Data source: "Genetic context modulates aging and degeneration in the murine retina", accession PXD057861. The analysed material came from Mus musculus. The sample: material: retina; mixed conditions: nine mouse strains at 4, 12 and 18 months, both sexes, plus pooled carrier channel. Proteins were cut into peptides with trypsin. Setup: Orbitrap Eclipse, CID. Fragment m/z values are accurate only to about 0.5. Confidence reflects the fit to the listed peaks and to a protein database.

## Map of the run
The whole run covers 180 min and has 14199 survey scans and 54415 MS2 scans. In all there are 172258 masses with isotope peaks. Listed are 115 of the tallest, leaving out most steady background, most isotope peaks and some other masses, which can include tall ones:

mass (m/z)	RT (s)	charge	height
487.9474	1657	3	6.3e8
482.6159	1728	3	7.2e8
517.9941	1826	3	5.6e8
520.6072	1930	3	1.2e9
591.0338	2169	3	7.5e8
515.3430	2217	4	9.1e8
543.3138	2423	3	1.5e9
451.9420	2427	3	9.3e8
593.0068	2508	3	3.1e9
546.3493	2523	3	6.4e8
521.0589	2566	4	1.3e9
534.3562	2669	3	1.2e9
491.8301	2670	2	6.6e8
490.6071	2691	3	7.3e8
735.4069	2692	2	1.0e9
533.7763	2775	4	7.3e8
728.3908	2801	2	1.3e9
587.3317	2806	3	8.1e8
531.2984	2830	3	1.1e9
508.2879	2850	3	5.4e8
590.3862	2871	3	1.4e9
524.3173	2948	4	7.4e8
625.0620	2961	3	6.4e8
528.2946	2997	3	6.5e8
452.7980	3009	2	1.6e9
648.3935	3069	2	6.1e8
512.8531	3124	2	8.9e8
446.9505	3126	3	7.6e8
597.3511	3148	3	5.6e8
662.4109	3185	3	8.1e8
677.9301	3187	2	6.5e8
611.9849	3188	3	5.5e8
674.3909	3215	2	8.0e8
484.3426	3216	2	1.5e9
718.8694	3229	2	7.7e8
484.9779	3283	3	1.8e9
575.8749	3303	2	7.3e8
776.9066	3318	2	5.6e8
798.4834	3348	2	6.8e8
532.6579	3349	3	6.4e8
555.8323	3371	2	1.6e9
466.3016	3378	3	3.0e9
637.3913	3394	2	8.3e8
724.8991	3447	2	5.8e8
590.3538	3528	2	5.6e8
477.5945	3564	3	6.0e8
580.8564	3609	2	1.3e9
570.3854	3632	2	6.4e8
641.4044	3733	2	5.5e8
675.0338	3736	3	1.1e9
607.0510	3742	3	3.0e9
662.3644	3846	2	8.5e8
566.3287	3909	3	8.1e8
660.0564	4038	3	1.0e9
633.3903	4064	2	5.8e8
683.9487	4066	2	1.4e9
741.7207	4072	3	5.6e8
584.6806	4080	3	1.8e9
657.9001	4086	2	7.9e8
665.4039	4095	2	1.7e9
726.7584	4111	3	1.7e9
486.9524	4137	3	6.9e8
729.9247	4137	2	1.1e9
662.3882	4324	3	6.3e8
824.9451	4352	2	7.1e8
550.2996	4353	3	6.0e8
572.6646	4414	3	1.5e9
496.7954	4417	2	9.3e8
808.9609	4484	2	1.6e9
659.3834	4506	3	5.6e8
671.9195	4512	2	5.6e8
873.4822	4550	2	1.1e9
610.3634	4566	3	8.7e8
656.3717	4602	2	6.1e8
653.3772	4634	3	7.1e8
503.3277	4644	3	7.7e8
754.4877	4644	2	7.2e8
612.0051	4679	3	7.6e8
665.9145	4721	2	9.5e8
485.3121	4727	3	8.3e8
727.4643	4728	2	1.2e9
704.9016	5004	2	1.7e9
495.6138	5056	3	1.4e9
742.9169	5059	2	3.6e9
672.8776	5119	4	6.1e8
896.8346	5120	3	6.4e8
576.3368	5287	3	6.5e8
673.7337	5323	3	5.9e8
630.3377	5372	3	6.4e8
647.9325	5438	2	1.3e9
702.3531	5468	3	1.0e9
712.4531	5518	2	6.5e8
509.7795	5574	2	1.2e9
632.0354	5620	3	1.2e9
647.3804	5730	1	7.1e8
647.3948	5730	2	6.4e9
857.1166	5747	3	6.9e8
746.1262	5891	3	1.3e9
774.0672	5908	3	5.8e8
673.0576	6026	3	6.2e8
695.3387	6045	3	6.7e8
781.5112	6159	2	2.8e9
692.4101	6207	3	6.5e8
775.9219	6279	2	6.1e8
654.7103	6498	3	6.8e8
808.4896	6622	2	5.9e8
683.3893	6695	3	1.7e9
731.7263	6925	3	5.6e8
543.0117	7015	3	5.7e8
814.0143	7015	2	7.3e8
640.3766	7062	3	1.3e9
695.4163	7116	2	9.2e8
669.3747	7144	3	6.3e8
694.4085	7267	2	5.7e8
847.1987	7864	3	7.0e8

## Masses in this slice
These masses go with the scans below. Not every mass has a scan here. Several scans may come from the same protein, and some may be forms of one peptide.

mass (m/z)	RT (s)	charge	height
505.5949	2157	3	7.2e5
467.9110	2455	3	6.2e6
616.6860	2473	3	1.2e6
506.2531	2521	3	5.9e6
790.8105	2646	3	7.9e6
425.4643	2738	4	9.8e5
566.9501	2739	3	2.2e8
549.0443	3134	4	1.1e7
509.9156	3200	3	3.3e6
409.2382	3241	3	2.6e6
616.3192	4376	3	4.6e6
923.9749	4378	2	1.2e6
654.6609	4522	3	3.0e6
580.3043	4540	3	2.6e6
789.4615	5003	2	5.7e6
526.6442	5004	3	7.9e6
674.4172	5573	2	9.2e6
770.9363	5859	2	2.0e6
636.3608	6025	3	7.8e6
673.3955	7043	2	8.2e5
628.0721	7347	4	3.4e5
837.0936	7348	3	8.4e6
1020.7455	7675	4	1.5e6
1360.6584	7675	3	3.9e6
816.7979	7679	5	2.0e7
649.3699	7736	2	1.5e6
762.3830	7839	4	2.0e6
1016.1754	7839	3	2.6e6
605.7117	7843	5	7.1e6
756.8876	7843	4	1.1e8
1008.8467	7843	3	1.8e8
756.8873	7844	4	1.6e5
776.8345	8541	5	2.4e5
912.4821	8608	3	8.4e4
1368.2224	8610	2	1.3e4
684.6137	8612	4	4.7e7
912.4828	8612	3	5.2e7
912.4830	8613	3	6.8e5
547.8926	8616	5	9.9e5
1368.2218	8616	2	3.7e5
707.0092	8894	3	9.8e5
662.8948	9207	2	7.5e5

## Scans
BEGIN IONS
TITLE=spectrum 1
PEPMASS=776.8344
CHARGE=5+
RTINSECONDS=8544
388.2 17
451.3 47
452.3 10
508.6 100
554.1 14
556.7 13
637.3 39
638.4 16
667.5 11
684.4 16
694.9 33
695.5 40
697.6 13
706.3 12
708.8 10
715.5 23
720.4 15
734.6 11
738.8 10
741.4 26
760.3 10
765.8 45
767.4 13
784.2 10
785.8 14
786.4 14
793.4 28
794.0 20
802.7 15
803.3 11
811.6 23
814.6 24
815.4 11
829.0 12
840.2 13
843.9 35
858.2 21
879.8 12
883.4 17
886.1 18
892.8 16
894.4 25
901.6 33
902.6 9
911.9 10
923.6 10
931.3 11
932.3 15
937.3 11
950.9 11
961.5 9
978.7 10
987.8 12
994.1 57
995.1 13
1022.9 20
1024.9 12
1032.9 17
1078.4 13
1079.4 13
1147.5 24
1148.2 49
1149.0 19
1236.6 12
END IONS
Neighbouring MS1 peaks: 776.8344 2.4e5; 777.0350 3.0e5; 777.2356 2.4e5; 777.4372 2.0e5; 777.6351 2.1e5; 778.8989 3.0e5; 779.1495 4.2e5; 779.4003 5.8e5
First choice: [TMTpro]-LPAEVSPINYSLC[Carbamidomethyl]LK[TMTpro]PDLLDFTFEGK[TMTpro] isolated at M+1 (0.80); [TMTpro]-LPAEVSPIN[Deamidated]YSLC[Carbamidomethyl]LK[TMTpro]PDLLDFTFEGK[TMTpro] (0.05)
Identified fragments for the leading candidate: 451.3: y1 | 452.3: y1 iso1 | 508.6: y2 | 637.3: y3 | 638.4: y3 iso1 | 715.5: b4 | 814.6: b5 | 901.6: b6 | 902.6: b6 iso1 | 961.5: y19^3 | 1147.5: y7 or b15^2

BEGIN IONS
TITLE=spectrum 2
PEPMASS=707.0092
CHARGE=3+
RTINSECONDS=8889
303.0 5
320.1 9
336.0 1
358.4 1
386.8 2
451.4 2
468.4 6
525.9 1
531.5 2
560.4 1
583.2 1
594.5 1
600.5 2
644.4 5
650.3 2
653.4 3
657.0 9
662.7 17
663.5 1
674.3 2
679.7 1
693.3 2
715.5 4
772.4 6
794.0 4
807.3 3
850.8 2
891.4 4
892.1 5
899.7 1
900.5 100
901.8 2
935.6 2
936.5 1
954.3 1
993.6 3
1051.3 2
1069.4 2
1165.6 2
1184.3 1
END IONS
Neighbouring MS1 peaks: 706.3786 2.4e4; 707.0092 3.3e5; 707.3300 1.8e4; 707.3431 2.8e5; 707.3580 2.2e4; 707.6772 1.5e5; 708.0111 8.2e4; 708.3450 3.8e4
First choice: [TMTpro]-LLLAGYDDFNC[Carbamidomethyl]NVWD (0.90)
Identified fragments: 320.1: y2 | 644.4: b3 | 657.0: b9^2 | 693.3: y5 | 715.5: b4 | 772.4: b5 | 794.0: b11^2 | 807.3: y6 | 891.4: b13-H2O^2 | 900.5: b13^2 | 935.6: b6 | 936.5: b6 iso1 | 954.3: y7 | 993.6: b14^2 | 1165.6: b8

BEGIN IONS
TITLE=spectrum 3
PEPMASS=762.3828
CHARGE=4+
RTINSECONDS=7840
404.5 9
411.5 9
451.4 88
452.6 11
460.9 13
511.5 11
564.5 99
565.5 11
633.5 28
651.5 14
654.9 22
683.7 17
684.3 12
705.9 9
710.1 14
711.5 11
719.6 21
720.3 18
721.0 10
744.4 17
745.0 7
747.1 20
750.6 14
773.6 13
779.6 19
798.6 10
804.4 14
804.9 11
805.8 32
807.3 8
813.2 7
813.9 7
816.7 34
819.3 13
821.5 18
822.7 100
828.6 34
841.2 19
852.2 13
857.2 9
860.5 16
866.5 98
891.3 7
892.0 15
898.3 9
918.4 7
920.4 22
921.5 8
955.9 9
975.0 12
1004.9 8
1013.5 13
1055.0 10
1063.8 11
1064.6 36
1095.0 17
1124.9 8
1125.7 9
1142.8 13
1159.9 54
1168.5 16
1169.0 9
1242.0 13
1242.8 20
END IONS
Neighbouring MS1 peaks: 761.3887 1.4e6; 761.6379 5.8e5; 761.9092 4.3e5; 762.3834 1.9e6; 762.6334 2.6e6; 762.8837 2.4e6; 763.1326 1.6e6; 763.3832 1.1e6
First choice: [TMTpro]-VSC[Carbamidomethyl]LGVTDDGMAVATGSWDSFLK[TMTpro] and a sodium ion in place of a proton (+21.982 Da), position not fixed by the fragments (0.90)
Identified fragments: 404.5: b1 | 451.4: y1 | 452.6: y1 iso1 | 564.5: y2 | 565.5: y2 iso1 | 633.5: b3-H2O or y8^2 | 651.5: b3 | 711.5: y3 | 719.6: y10^2 | 747.1: b12-H2O^2 | 798.6: y4 | 805.8: b13^2 | 821.5: b5 | 841.2: b14^2 | 918.4: y5-NH3 | 920.4: b6 or b16^2 | 955.9: y15^2 | 1013.5: y16^2 | 1124.9: b19^2 | 1159.9: b20-H2O^2

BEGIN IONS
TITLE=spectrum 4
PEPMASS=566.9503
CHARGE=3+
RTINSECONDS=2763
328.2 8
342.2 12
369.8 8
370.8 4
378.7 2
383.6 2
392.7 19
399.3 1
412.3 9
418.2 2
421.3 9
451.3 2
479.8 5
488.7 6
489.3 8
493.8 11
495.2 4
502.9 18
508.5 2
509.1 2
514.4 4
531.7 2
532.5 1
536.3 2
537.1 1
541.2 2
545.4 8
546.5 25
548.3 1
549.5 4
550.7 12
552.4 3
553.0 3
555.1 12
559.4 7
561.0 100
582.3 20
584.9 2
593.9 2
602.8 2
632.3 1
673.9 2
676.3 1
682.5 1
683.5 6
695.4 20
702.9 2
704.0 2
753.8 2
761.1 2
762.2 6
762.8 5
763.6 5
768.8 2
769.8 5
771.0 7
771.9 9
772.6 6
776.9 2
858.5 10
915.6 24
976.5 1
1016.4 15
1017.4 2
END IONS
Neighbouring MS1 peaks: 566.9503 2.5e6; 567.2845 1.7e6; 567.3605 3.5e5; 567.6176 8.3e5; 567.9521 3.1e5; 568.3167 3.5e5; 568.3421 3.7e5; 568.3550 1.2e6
First choice: [TMTpro]-LAGHTGYLSC[Carbamidomethyl]C[Carbamidomethyl]R (0.99)
Identified fragments: 342.2: b4^2 | 392.7: b5^2 | 412.3: b6-H2O^2 | 421.3: b6^2 | 493.8: b7-H2O^2 | 495.2: y3 | 502.9: b7^2 | 546.5: b3 | 550.7: b8-H2O^2 | 559.4: b8^2 | 561.0: precursor-H2O^3 | 582.3: y4 | 683.5: b4 | 695.4: y5 | 858.5: y6 | 915.6: y7 | 1016.4: y8 | 1017.4: y8 iso1

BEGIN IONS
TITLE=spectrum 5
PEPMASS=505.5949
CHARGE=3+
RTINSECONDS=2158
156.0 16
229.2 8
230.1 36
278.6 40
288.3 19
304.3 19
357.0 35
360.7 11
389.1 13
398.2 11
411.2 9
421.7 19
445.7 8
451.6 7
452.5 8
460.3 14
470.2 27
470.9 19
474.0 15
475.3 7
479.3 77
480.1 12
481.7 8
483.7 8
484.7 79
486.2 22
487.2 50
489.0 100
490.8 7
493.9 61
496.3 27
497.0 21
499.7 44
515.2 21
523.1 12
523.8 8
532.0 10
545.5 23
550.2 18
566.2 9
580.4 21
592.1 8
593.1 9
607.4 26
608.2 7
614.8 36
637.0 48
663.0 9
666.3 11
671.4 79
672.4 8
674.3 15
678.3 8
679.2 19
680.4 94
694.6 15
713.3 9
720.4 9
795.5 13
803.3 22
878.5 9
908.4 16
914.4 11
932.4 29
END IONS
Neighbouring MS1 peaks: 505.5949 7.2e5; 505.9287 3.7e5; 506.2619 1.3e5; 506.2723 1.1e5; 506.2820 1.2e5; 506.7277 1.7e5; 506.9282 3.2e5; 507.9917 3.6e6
First choice: [TMTpro]-C[Carbamidomethyl]TAGTLHNLSH (0.99)
Identified fragments: 156.0: y1 | 304.3: y5^2 | 360.7: y6^2 | 398.2: b5^2 | 411.2: y7^2 | 445.7: b6-H2O^2 | 470.2: y4 | 475.3: y9^2 | 499.7: precursor-H2O^3 | 523.1: b7^2 | 566.2: b2 | 580.4: b8^2 | 607.4: y5 | 637.0: b9^2 | 666.3: a4 | 671.4: b10-H2O^2 | 680.4: b10^2 | 720.4: y6 | 795.5: b5 | 878.5: y8 | 908.4: b6

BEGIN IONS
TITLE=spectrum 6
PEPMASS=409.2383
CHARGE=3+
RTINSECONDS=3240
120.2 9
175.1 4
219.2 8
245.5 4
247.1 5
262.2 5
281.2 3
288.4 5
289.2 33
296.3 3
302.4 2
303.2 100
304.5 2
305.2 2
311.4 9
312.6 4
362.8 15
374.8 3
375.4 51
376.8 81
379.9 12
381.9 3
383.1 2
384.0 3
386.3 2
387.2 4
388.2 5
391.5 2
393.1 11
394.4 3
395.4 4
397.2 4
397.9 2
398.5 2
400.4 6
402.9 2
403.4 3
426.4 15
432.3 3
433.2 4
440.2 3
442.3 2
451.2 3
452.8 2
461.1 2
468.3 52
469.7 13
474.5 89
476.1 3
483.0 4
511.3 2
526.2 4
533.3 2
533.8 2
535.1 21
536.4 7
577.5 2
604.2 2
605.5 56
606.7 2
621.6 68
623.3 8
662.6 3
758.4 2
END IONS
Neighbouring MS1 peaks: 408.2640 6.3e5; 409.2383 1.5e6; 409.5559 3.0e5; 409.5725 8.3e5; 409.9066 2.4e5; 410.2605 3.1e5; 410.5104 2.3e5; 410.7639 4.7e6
First choice: [TMTpro]-YHFVISR (0.99)
Identified fragments: 120.2: immonium F | 175.1: y1 | 262.2: y2 | 303.2: b2^2 | 311.4: y5^2 | 375.4: y3 | 376.8: b3^2 | 379.9: y6^2 | 426.4: b4^2 | 468.3: b1 | 474.5: y4 | 483.0: b5^2 | 577.5: a2 | 605.5: b2 | 606.7: b2 iso1 | 621.6: y5

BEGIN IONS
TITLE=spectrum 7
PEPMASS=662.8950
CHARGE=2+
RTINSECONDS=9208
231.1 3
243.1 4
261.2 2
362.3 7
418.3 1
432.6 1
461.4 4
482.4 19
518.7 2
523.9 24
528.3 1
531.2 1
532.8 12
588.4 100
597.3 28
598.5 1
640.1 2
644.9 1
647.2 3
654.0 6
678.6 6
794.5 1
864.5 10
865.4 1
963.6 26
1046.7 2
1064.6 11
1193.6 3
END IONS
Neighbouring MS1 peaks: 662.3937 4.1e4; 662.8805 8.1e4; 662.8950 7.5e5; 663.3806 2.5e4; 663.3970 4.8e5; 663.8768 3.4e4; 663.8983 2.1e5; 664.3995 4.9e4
First choice: [TMTpro]-LLFWVTEI (0.99)
Identified fragments: 243.1: y2-H2O | 261.2: y2 | 362.3: y3 | 418.3: b1 | 461.4: y4 | 647.2: y5 | 654.0: precursor-H2O^2 | 678.6: b3 | 864.5: b4 | 865.4: b4 iso1 | 963.6: b5 | 1046.7: b6-H2O | 1064.6: b6 | 1193.6: b7

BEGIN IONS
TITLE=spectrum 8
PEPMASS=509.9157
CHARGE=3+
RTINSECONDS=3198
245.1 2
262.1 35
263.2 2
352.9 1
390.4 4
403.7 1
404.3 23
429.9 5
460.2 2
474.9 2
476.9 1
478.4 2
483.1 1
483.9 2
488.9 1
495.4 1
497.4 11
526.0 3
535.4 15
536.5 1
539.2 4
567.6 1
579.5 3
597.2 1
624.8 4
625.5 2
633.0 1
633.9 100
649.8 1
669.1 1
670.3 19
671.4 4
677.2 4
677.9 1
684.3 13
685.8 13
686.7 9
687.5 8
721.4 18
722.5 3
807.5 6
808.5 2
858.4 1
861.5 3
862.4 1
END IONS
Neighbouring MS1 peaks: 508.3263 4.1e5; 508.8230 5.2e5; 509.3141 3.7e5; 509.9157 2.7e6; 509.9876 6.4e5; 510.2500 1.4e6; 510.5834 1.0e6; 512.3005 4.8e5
First choice: [TMTpro]-YAMHWGTDSR (0.99)
Identified fragments: 262.1: y2 | 404.3: b4^2 | 429.9: y7^2 | 460.2: y4-H2O | 497.4: b5^2 | 526.0: b6^2 | 535.4: y5 | 536.5: y5 iso1 | 539.2: b2 | 624.8: b8-H2O^2 | 633.9: b8^2 | 670.3: b3 | 671.4: b3 iso1 | 677.2: b9^2 | 721.4: y6 | 722.5: y6 iso1 | 807.5: b4 | 808.5: b4 iso1

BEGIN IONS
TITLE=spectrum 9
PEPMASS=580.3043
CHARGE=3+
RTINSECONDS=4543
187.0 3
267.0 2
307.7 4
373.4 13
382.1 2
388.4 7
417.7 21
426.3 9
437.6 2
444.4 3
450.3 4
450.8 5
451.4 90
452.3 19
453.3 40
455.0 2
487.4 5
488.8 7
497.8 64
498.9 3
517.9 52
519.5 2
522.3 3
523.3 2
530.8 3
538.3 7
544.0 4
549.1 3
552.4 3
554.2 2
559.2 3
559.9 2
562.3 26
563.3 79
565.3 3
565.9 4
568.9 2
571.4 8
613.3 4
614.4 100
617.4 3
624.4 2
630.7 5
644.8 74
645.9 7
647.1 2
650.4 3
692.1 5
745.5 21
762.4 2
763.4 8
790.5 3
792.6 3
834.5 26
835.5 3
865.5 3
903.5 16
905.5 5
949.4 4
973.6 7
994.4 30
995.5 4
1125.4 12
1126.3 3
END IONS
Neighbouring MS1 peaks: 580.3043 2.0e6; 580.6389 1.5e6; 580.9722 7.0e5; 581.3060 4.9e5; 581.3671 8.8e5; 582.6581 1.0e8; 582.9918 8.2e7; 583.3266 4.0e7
First choice: [TMTpro]-TEDLAC[Carbamidomethyl]MYK[TMTpro] (0.99)
Identified fragments: 373.4: y3^2 or b4-H2O^2 | 417.7: b5^2 | 451.4: y1 | 452.3: y1 iso1 | 453.3: y4^2 | 497.8: b6^2 | 563.3: b7^2 | 614.4: y2 | 644.8: b8^2 | 650.4: b3 | 745.5: y3 | 763.4: b4 | 834.5: b5 | 835.5: b5 iso1 | 905.5: y4 | 994.4: b6 | 995.5: b6 iso1 | 1125.4: b7 | 1126.3: b7 iso1

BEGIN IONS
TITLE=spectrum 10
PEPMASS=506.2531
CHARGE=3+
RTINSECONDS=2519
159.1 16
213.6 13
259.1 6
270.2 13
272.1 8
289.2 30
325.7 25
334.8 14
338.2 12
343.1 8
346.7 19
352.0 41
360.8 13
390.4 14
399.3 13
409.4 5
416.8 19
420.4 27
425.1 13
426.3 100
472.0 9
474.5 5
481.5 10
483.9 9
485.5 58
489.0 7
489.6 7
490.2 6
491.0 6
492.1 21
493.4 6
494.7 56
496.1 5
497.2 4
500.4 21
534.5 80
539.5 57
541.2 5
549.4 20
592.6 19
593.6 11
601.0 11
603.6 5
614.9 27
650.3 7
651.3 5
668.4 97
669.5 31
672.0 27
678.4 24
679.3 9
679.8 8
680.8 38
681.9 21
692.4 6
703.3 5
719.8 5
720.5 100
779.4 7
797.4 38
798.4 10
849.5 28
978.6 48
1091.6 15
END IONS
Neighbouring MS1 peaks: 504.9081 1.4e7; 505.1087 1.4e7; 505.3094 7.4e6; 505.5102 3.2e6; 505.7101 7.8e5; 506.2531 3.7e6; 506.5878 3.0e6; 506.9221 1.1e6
First choice: [TMTpro]-DNWEELHNR (0.99)
Identified fragments: 159.1: immonium W | 213.6: y3^2 | 270.2: y4^2 | 272.1: y2-NH3 | 289.2: y2 | 325.7: y5-H2O^2 | 334.8: y5^2 | 360.8: b3^2 or y8-H2O^3 | 390.4: y6-H2O^2 | 399.3: y6^2 | 409.4: y3-NH3 | 420.4: b1 | 425.1: b4^2 | 426.3: y3 | 500.4: precursor-H2O^3 | 534.5: b2 | 539.5: y4 | 549.4: y8^2 | 614.9: b7^2 | 668.4: y5 | 669.5: y5 iso1 | 672.0: b8^2 | 692.4: a3 | 703.3: b3-NH3 | 720.5: b3 | 779.4: y6-H2O | 797.4: y6 | 798.4: y6 iso1 | 849.5: b4 | 978.6: b5 | 1091.6: b6

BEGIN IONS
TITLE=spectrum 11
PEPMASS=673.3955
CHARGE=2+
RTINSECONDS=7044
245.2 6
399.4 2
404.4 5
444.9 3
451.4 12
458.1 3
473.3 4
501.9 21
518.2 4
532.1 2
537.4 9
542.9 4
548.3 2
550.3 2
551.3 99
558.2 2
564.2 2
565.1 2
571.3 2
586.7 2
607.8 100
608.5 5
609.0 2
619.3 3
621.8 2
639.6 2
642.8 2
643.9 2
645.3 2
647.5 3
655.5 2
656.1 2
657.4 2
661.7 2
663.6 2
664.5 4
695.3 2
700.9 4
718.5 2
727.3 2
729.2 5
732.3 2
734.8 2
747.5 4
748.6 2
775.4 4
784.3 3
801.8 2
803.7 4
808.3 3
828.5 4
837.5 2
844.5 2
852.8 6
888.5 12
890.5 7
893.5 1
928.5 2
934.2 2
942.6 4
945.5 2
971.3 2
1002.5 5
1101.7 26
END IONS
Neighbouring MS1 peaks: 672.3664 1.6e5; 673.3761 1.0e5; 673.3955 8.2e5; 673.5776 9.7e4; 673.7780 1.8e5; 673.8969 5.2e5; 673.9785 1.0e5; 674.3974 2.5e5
First choice: [TMTpro]-VNPC[Carbamidomethyl]IGGVIL (0.90)
Identified fragments: 245.2: y2 | 404.4: b1 | 664.5: precursor-H2O^2 | 747.5: a4 | 775.4: b4 | 828.5: y8 | 888.5: b5 | 942.6: y9 | 945.5: b6 | 1002.5: b7 | 1101.7: b8

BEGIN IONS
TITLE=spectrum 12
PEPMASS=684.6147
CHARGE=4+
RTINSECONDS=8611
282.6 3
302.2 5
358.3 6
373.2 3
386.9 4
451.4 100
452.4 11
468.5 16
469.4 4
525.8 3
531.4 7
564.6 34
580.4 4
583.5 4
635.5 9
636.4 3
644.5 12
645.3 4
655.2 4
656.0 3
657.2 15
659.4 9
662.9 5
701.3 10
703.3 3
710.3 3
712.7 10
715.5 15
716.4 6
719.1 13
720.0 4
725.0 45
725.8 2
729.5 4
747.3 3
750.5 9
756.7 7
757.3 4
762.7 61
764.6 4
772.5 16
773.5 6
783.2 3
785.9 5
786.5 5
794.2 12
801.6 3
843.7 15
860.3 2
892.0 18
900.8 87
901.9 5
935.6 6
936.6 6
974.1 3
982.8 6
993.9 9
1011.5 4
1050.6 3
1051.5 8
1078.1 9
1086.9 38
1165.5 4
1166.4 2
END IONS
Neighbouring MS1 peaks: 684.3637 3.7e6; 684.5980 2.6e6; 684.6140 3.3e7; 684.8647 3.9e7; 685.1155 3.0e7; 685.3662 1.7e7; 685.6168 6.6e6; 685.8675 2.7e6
Against scan 2, the neutral mass is about 616.42 Da heavier. Shared peaks include that scan's b3, b4, b5, b6, b9^2, b11^2 and b14^2. Shifted by that mass: that scan's y2 to 936.6 (y5 here).
First choice: [TMTpro]-LLLAGYDDFNC[Carbamidomethyl]NVWDALK[TMTpro] (0.99)
Identified fragments: 451.4: y1 | 452.4: y1 iso1 | 468.5: b6^2 | 531.4: b2 | 564.6: y2 | 635.5: y3 | 636.4: y3 iso1 | 644.5: b3 | 645.3: b3 iso1 | 657.2: b9^2 | 712.7: y9^2 | 715.5: b4 | 716.4: b4 iso1 | 750.5: y4 | 772.5: b5 | 773.5: b5 iso1 | 794.2: b11^2 | 843.7: y11^2 | 900.8: b13^2 or y12^2 | 935.6: b6 | 936.6: y5 | 993.9: b14^2 | 1050.6: b7 | 1086.9: b16^2

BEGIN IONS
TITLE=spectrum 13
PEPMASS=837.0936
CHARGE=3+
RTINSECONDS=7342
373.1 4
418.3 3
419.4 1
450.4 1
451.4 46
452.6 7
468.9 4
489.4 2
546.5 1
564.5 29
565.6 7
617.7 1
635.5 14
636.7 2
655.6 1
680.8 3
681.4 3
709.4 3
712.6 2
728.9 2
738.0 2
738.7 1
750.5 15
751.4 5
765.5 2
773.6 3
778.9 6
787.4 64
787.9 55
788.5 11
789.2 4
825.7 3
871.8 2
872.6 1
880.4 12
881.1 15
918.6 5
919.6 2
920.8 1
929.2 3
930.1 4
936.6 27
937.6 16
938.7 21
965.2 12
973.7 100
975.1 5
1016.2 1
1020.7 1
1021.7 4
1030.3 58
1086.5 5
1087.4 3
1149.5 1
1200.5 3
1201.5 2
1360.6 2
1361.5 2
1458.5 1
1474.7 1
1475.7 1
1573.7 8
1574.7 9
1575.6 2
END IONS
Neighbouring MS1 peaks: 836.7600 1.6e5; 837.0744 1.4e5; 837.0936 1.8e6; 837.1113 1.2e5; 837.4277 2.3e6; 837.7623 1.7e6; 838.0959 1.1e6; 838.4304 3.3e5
Compared with scan 12, this peptide measures about 226.17 Da lighter. Shared peaks include that scan's y1, y2, y3, y4, y5 and y9^2. Shifted by that mass, divided by the ion's charge: that scan's b3 to 418.3 (b1 here), b4 to 489.4 (b2 here), b6 to 709.4 (b4 here), b11^2 to 680.8 (b9^2 here), b14^2 to 880.4 (b12^2 here).
First choice: [TMTpro]-LAGYDDFNC[Carbamidomethyl]NVWDALK[TMTpro] (0.99)
Identified fragments: 418.3: b1 | 419.4: b1 iso1 | 451.4: y1 | 452.6: y1 iso1 | 468.9: y5^2 | 489.4: b2 | 564.5: y2 | 565.6: y2 iso1 | 635.5: y3 | 636.7: y3 iso1 | 680.8: b9^2 | 709.4: b4 | 712.6: y9^2 | 750.5: y4 | 751.4: y4 iso1 | 787.4: b11^2 | 880.4: b12^2 | 918.6: y5-H2O | 919.6: y5-H2O iso1 | 936.6: y5 | 937.6: y5 iso1 | 973.7: b14^2 | 1030.3: b15^2 | 1086.5: b7 | 1087.4: b7 iso1 | 1200.5: b8 | 1201.5: b8 iso1 | 1360.6: b9 | 1474.7: b10 | 1475.7: b10 iso1 | 1573.7: b11 | 1574.7: b11 iso1

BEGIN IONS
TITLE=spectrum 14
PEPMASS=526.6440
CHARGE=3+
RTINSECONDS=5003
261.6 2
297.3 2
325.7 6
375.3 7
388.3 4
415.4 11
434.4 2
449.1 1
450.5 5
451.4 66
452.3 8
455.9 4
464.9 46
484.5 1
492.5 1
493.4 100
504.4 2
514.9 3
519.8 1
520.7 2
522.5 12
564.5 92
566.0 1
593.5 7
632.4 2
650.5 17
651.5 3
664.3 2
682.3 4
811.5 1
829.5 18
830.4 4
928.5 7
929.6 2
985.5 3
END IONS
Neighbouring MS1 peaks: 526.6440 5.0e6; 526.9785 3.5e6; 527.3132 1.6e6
First choice: [TMTpro]-ETFFVGAAK[TMTpro] (0.99)
Identified fragments: 261.6: y2^2 | 325.7: y4^2 | 375.3: y5^2 | 415.4: b4^2 | 451.4: y1 | 452.3: y1 iso1 | 455.9: b5-H2O^2 | 464.9: b5^2 | 493.4: b6^2 | 504.4: y2-H2O | 522.5: y7^2 or y2 | 564.5: b8^2 | 593.5: y3 | 650.5: y4 | 651.5: y4 iso1 | 682.3: b3 | 829.5: b4 | 830.4: b4 iso1 | 928.5: b5 | 929.6: b5 iso1 | 985.5: b6

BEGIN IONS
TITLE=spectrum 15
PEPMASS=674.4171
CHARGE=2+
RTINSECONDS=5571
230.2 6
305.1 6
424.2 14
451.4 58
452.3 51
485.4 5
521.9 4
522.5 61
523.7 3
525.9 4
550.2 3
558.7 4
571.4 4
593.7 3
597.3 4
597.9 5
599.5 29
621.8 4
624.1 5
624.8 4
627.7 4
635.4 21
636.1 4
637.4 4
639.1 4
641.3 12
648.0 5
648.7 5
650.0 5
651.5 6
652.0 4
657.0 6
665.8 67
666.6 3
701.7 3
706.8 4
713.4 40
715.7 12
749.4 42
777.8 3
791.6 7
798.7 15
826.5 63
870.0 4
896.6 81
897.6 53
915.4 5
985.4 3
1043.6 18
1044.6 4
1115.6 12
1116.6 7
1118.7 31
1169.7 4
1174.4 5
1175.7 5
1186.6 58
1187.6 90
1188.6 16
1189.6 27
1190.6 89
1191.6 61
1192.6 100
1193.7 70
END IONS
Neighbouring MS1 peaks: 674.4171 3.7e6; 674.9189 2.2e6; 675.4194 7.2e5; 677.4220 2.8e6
First choice: [TMTpro]-FFVGAAK[TMTpro] (0.99)
Identified fragments: 424.2: a1 | 451.4: y1 | 522.5: y2 | 571.4: a2 | 599.5: b2 | 665.8: precursor-H2O^2 | 749.4: y5 | 798.7: a5 | 826.5: b5 | 896.6: y6

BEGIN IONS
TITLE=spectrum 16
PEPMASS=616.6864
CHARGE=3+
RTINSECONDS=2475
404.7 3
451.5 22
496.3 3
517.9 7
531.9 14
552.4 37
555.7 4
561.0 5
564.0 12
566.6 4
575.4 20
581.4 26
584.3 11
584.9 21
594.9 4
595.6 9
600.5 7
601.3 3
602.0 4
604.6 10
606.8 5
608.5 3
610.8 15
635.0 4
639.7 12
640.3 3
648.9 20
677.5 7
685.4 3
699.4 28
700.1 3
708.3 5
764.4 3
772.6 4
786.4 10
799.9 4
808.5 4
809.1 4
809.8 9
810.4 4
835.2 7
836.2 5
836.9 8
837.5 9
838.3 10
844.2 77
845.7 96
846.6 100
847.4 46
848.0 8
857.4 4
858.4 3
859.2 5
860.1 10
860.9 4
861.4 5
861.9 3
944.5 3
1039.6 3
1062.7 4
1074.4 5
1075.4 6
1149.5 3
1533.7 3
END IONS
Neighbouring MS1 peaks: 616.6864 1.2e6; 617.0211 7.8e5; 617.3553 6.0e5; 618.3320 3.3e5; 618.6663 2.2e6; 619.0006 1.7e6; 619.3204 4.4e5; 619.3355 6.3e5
First choice: [TMTpro]-RPTASSSASFTK[TMTpro] (0.99)
Identified fragments: 451.5: y1 | 496.3: b7^2 | 531.9: b8^2 | 552.4: y2 | 575.4: b9^2 | 595.6: y9^2 | 610.8: precursor-H2O^3 | 639.7: b10-H2O^2 | 648.9: b10^2 | 699.4: y3 or b11^2 | 786.4: y4 | 857.4: y5 | 944.5: y6 | 1062.7: b8 | 1149.5: b9

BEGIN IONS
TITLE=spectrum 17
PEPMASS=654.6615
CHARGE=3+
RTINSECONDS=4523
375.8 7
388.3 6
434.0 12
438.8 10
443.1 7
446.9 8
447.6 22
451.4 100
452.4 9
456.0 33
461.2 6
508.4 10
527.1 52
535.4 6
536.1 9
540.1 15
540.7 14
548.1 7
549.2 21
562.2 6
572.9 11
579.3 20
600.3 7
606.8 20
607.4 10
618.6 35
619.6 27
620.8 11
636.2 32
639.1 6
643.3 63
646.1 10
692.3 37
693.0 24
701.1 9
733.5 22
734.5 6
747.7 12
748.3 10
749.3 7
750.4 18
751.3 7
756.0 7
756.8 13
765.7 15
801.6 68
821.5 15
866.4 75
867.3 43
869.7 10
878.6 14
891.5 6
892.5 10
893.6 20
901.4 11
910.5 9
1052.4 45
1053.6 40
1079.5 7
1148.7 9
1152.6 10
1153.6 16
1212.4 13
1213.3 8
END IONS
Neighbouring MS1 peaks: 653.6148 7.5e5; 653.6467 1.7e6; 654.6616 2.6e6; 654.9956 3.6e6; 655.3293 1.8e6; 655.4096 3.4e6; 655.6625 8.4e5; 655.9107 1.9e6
First choice: [TMTpro]-DTMDVWC[Carbamidomethyl]NGQK[TMTpro] (0.99)
Identified fragments: 375.8: y4^2 | 451.4: y1 | 452.4: y1 iso1 | 456.0: y5^2 | 527.1: b6^2 | 549.2: y6^2 | 579.3: y2 | 606.8: b7^2 | 636.2: y3 | 692.3: b9^2 | 750.4: y4 | 751.3: y4 iso1 | 756.8: b10^2 | 866.4: b5 | 867.3: b5 iso1 | 910.5: y5 | 1052.4: b6 | 1079.5: y6-NH3 | 1212.4: b7 | 1213.3: b7 iso1

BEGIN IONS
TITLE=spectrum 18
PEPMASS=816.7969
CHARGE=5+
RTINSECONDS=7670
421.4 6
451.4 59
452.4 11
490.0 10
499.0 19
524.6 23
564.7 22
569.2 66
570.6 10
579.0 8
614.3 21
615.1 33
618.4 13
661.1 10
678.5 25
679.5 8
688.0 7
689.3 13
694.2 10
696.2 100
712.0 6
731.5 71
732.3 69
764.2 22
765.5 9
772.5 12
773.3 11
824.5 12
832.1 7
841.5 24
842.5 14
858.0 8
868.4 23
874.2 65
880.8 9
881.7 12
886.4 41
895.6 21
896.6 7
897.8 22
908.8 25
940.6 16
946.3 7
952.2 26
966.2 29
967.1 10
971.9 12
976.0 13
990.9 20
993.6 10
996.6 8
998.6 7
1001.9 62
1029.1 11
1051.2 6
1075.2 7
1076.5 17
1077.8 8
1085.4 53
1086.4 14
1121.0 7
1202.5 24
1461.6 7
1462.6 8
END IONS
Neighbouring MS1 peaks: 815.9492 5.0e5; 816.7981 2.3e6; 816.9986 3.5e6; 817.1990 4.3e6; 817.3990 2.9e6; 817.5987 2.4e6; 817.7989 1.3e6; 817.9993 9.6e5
First choice: [TMTpro]-SSWVMTC[Carbamidomethyl]AYAPSGNYVAC[Carbamidomethyl]GGLDNIC[Carbamidomethyl]SIYNLK[TMTpro] (0.90)
Identified fragments: 421.4: y4^2 | 451.4: y1 | 452.4: y1 iso1 | 564.7: y2 | 579.0: b7^2 | 678.5: y3 | 679.5: y3 iso1 | 731.5: b10^2 | 772.5: y10^2 | 824.5: y4-NH3 | 841.5: y4 | 842.5: y4 iso1 | 886.4: y13^2 | 895.6: b5 | 896.6: b5 iso1 | 966.2: y14^2 | 990.9: b15^2 | 996.6: b6 | 1001.9: y15^2 | 1051.2: y16^2 | 1461.6: b10 | 1462.6: y24^2

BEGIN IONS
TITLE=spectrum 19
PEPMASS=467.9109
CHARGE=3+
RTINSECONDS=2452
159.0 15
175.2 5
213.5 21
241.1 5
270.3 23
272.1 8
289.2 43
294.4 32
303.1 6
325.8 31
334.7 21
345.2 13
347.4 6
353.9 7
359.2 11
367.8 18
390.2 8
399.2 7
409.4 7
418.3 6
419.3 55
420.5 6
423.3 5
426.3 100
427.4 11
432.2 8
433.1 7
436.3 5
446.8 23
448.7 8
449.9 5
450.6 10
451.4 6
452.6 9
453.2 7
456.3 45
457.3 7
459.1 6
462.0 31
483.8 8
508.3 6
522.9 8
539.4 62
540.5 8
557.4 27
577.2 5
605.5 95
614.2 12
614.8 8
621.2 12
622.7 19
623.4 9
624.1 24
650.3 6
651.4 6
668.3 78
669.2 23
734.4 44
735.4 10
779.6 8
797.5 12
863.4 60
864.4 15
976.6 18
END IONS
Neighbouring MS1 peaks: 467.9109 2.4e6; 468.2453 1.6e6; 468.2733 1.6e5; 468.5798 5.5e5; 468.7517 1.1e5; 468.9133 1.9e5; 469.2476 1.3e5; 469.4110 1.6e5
Compared with scan 10, the neutral mass is about 115.03 Da lighter. The peaks in common include scan 10's y2, y3, y4, y4^2, y5, y5^2, y6 and y6^2. Shifted by that mass, divided by the ion's charge: scan 10's b2 to 419.3 (b1 here), b4 to 734.4 (b3 here), b4^2 to 367.8 (b3^2 here), b5 to 863.4 (b4 here), b6 to 976.6 (b5 here).
First choice: [TMTpro]-NWEELHNR (0.99)
Identified fragments: 159.0: immonium W | 175.2: y1 | 270.3: y4^2 | 272.1: y2-NH3 | 289.2: y2 | 325.8: y5-H2O^2 | 334.7: y5^2 | 367.8: b3^2 | 390.2: y6-H2O^2 | 399.2: y6^2 | 419.3: b1 | 420.5: b1 iso1 | 423.3: b4-H2O^2 | 426.3: y3 | 427.4: y3 iso1 | 462.0: precursor-H2O^3 | 539.4: y4 | 540.5: y4 iso1 | 557.4: b6^2 | 605.5: b2 or b7-H2O^2 | 614.2: b7^2 | 651.4: y5-NH3 | 668.3: y5 | 669.2: y5 iso1 | 734.4: b3 | 735.4: b3 iso1 | 797.5: y6 | 863.4: b4 | 864.4: b4 iso1 | 976.6: b5

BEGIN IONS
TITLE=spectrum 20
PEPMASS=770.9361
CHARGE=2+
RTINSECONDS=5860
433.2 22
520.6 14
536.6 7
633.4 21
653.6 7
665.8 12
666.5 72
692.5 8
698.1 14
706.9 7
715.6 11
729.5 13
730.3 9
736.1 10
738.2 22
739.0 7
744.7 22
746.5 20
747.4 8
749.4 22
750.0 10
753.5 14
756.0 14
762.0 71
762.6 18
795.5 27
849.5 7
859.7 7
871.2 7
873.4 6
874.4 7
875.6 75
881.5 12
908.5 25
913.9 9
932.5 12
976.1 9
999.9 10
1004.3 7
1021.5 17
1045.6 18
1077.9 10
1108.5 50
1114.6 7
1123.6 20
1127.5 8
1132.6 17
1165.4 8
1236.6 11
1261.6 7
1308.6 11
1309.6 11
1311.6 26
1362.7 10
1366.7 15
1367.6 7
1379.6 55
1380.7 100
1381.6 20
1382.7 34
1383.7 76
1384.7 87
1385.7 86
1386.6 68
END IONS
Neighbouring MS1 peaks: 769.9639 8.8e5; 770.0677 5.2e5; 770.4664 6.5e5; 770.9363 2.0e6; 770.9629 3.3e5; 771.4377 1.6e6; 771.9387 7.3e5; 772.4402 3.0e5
First choice: [TMTpro]-QSILEGLSFSR (0.99)
Identified fragments: 433.2: b1 | 633.4: b3 | 666.5: y6 | 729.5: b4-NH3 | 746.5: b4 | 747.4: b4 iso1 | 762.0: precursor-H2O^2 | 795.5: y7 | 875.6: b5 | 908.5: y8 | 932.5: b6 | 1021.5: y9 | 1045.6: b7 | 1108.5: y10 | 1114.6: b8-H2O | 1132.6: b8 | 1261.6: b9-H2O | 1366.7: b10 | 1367.6: b10 iso1

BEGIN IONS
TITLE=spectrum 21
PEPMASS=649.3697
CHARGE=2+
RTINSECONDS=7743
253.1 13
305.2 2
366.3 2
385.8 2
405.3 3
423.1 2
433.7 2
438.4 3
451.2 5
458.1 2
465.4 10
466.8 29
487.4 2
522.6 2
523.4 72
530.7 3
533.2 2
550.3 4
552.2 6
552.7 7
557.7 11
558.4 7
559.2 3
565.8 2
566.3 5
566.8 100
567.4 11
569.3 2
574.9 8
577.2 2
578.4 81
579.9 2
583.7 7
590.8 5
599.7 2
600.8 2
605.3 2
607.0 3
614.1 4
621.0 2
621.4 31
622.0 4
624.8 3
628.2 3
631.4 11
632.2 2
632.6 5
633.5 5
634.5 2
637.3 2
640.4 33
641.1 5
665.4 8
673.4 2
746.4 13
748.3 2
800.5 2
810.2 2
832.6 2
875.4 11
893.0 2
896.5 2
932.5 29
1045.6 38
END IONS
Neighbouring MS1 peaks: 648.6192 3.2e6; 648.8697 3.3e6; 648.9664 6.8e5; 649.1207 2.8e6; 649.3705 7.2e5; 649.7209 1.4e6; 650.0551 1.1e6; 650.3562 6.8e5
Relative to scan 20, this peptide measures about 243.13 Da lighter. Shared peaks include scan 20's b3, b4, b5, b6 and b7. Moved by the same mass: that scan's y7 to 552.2 (y5 here), y8 to 665.4 (y6 here).
First choice: [TMTpro]-QSILEGLSF (0.99)
Identified fragments: 253.1: y2 | 366.3: y3 | 405.3: a1 | 552.2: y5 | 633.5: b3 | 634.5: b3 iso1 | 640.4: precursor-H2O^2 | 665.4: y6 | 746.4: b4 | 875.4: b5 | 932.5: b6 | 1045.6: b7

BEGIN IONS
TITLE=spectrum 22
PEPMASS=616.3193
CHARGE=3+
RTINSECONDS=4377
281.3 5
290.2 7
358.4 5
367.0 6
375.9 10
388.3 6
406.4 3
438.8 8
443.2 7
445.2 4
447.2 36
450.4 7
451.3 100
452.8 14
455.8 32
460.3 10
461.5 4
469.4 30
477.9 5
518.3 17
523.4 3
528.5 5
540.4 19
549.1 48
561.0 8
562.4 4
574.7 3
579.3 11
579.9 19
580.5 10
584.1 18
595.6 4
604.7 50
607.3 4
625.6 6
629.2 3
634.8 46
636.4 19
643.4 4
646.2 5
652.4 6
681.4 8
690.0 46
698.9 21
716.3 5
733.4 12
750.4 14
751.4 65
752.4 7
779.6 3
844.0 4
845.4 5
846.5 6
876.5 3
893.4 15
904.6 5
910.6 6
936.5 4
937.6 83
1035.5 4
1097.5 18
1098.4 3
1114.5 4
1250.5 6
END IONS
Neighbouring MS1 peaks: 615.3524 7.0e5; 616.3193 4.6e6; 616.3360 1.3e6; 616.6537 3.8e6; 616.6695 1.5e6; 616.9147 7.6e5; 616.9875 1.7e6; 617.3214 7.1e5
Compared with scan 17, this peptide measures about 115.03 Da lighter. Recurring here: that scan's y1, y2, y3, y4, y4^2, y5 and y5^2. Moved by the same mass, divided by the ion's charge: scan 17's b5 to 751.4 (b4 here), b6 to 937.6 (b5 here), b6^2 to 469.4 (b5^2 here), b7 to 1097.5 (b6 here), b9^2 to 634.8 (b8^2 here).
First choice: [TMTpro]-TMDVWC[Carbamidomethyl]NGQK[TMTpro] (0.99)
Identified fragments: 290.2: y2^2 | 375.9: y4^2 | 406.4: b1 | 451.3: y1 | 455.8: y5^2 | 460.3: b5-H2O^2 | 469.4: b5^2 | 540.4: b6-H2O^2 or y6-NH3^2 | 549.1: y6^2 or b6^2 | 562.4: y2-NH3 | 579.3: y2 | 634.8: b8^2 | 636.4: y3 | 652.4: b3 | 690.0: b9-H2O^2 | 698.9: b9^2 | 733.4: y4-NH3 or b4-H2O | 750.4: y4 | 751.4: b4 | 752.4: b4 iso1 | 893.4: y5-NH3 | 910.6: y5 | 937.6: b5 | 1097.5: b6 | 1098.4: b6 iso1 | 1250.5: b8-H2O

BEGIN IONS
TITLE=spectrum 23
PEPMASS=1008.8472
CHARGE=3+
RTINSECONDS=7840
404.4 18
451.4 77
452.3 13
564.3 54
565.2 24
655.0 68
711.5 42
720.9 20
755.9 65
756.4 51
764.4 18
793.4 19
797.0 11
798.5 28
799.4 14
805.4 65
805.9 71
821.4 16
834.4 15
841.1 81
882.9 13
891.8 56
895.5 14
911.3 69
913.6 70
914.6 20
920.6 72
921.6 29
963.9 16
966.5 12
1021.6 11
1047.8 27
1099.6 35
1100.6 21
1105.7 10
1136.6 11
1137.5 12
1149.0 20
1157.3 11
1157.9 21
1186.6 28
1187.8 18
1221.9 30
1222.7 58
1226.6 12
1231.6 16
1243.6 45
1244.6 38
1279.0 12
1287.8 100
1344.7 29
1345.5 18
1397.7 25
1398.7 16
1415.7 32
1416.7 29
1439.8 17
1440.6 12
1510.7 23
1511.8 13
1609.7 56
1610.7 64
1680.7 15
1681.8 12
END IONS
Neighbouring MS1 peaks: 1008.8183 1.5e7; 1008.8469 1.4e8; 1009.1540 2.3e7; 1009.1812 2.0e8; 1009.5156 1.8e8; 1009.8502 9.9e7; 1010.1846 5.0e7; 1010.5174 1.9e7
Against scan 3, this peptide measures about 21.98 Da lighter. Recurring here: scan 3's b1, b5, b13^2, b14^2, y1, y2, y3 and y4.
First choice: [TMTpro]-VSC[Carbamidomethyl]LGVTDDGMAVATGSWDSFLK[TMTpro] (0.99)
Identified fragments: 404.4: b1 | 451.4: y1 | 452.3: y1 iso1 | 564.3: y2 | 565.2: y2 iso1 | 711.5: y3 | 755.9: b12^2 | 764.4: b4 | 793.4: y12^2 or a5 | 798.5: y4 | 799.4: y4 iso1 | 805.4: b13^2 | 821.4: b5 | 841.1: b14^2 | 891.8: b15^2 | 895.5: y5-H2O | 913.6: y5 | 914.6: y5 iso1 | 920.6: b6 | 921.6: b6 iso1 | 963.9: b17^2 | 1021.6: b7 | 1099.6: y6 | 1100.6: y6 iso1 | 1136.6: b8 | 1157.9: b20^2 | 1186.6: y7 | 1187.8: y20^2 | 1226.6: y8-NH3 | 1243.6: y8 | 1244.6: y8 iso1 | 1287.8: b22^2 | 1344.7: y9 | 1345.5: y9 iso1 | 1397.7: y10-H2O | 1398.7: y10-H2O iso1 | 1415.7: y10 | 1416.7: y10 iso1 | 1439.8: b11 | 1510.7: b12 | 1511.8: b12 iso1 | 1609.7: b13 | 1610.7: b13 iso1 | 1680.7: b14 | 1681.8: b14 iso1

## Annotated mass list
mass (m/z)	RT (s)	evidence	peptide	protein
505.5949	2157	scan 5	[TMTpro]-C[Carbamidomethyl]TAGTLHNLSH	Ctnnb1
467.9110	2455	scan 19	[TMTpro]-NWEELHNR	Npepps
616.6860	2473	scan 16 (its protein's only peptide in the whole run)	[TMTpro]-RPTASSSASFTK[TMTpro]	Dnajc27 (rests on one peptide)
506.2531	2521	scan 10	[TMTpro]-DNWEELHNR	Npepps
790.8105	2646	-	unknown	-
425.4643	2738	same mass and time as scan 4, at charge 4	[TMTpro]-LAGHTGYLSC[Carbamidomethyl]C[Carbamidomethyl]R	Gnb1
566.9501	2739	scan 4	[TMTpro]-LAGHTGYLSC[Carbamidomethyl]C[Carbamidomethyl]R	Gnb1
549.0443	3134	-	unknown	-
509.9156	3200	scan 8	[TMTpro]-YAMHWGTDSR	Gnb1 (or a close relative)
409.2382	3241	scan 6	[TMTpro]-YHFVISR	Dlg2
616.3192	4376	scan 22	[TMTpro]-TMDVWC[Carbamidomethyl]NGQK[TMTpro]	Faim
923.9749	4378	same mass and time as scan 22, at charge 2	[TMTpro]-TMDVWC[Carbamidomethyl]NGQK[TMTpro]	Faim
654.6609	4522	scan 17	[TMTpro]-DTMDVWC[Carbamidomethyl]NGQK[TMTpro]	Faim
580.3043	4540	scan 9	[TMTpro]-TEDLAC[Carbamidomethyl]MYK[TMTpro]	Cul3
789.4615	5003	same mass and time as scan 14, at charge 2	[TMTpro]-ETFFVGAAK[TMTpro]	Faim
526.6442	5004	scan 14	[TMTpro]-ETFFVGAAK[TMTpro]	Faim
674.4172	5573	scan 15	[TMTpro]-FFVGAAK[TMTpro]	Faim
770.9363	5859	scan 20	[TMTpro]-QSILEGLSFSR	FAM120A
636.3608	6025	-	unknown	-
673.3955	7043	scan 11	[TMTpro]-VNPC[Carbamidomethyl]IGGVIL	Aldoa
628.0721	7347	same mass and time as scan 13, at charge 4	[TMTpro]-LAGYDDFNC[Carbamidomethyl]NVWDALK[TMTpro]	Gnb1
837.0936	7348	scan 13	[TMTpro]-LAGYDDFNC[Carbamidomethyl]NVWDALK[TMTpro]	Gnb1
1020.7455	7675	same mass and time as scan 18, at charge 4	[TMTpro]-SSWVMTC[Carbamidomethyl]AYAPSGNYVAC[Carbamidomethyl]GGLDNIC[Carbamidomethyl]SIYNLK[TMTpro]	Gnb1 (or a close relative)
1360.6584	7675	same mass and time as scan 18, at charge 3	[TMTpro]-SSWVMTC[Carbamidomethyl]AYAPSGNYVAC[Carbamidomethyl]GGLDNIC[Carbamidomethyl]SIYNLK[TMTpro]	Gnb1 (or a close relative)
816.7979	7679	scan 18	[TMTpro]-SSWVMTC[Carbamidomethyl]AYAPSGNYVAC[Carbamidomethyl]GGLDNIC[Carbamidomethyl]SIYNLK[TMTpro]	Gnb1 (or a close relative)
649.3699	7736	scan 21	[TMTpro]-QSILEGLSF	FAM120A
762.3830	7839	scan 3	[TMTpro]-VSC[Carbamidomethyl]LGVTDDGMAVATGSWDSFLK[TMTpro] plus a sodium ion in place of a proton (+21.982 Da), site not determined	Gnb1 (or a close relative)
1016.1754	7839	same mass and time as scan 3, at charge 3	[TMTpro]-VSC[Carbamidomethyl]LGVTDDGMAVATGSWDSFLK[TMTpro] plus a sodium ion in place of a proton (+21.982 Da), site not determined	Gnb1 (or a close relative)
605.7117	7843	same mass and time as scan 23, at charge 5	[TMTpro]-VSC[Carbamidomethyl]LGVTDDGMAVATGSWDSFLK[TMTpro]	Gnb1 (or a close relative)
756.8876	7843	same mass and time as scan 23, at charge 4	[TMTpro]-VSC[Carbamidomethyl]LGVTDDGMAVATGSWDSFLK[TMTpro]	Gnb1 (or a close relative)
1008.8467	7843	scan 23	[TMTpro]-VSC[Carbamidomethyl]LGVTDDGMAVATGSWDSFLK[TMTpro]	Gnb1 (or a close relative)
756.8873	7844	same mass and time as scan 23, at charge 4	[TMTpro]-VSC[Carbamidomethyl]LGVTDDGMAVATGSWDSFLK[TMTpro]	Gnb1 (or a close relative)
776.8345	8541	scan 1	[TMTpro]-LPAEVSPINYSLC[Carbamidomethyl]LK[TMTpro]PDLLDFTFEGK[TMTpro] isolated at M+1 (uncertain)	Npepps
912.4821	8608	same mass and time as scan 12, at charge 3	[TMTpro]-LLLAGYDDFNC[Carbamidomethyl]NVWDALK[TMTpro]	Gnb1
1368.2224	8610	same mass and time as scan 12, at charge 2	[TMTpro]-LLLAGYDDFNC[Carbamidomethyl]NVWDALK[TMTpro]	Gnb1
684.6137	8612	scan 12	[TMTpro]-LLLAGYDDFNC[Carbamidomethyl]NVWDALK[TMTpro]	Gnb1
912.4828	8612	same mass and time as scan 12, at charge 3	[TMTpro]-LLLAGYDDFNC[Carbamidomethyl]NVWDALK[TMTpro]	Gnb1
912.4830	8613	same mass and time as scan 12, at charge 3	[TMTpro]-LLLAGYDDFNC[Carbamidomethyl]NVWDALK[TMTpro]	Gnb1
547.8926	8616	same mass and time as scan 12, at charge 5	[TMTpro]-LLLAGYDDFNC[Carbamidomethyl]NVWDALK[TMTpro]	Gnb1
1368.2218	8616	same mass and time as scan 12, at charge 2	[TMTpro]-LLLAGYDDFNC[Carbamidomethyl]NVWDALK[TMTpro]	Gnb1
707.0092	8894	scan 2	[TMTpro]-LLLAGYDDFNC[Carbamidomethyl]NVWD	Gnb1
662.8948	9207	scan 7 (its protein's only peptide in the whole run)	[TMTpro]-LLFWVTEI	Nup37 (rests on one peptide)

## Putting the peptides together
- Scans 1, 10 and 19: 3 peptides of Puromycin-sensitive aminopeptidase (Npepps, Q11011). These scans cover residues 55-80 and 834-842 of its 920 residues.
- Scans 2, 3, 4, 8, 12, 13, 18 and 23: 7 peptides of Guanine nucleotide-binding protein G(I)/G(S)/G(T) subunit beta-1 (Gnb1, P62874). These scans cover residues 59-68, 97-127, 139-150, 284-301 and 315-337 of its 340 residues. 3 of the peptides could also come from a close relative.
- Scans 14, 15, 17 and 22: 4 peptides of Fas apoptotic inhibitory molecule 1 (Faim, Q9WUD8). These scans cover residues 52-60 and 116-126 of its 179 residues.
- Scans 20 and 21: 2 peptides of Constitutive coactivator of PPAR-gamma-like protein 1 (FAM120A, Q6A0A9). These scans cover residues 838-848 of its 1112 residues.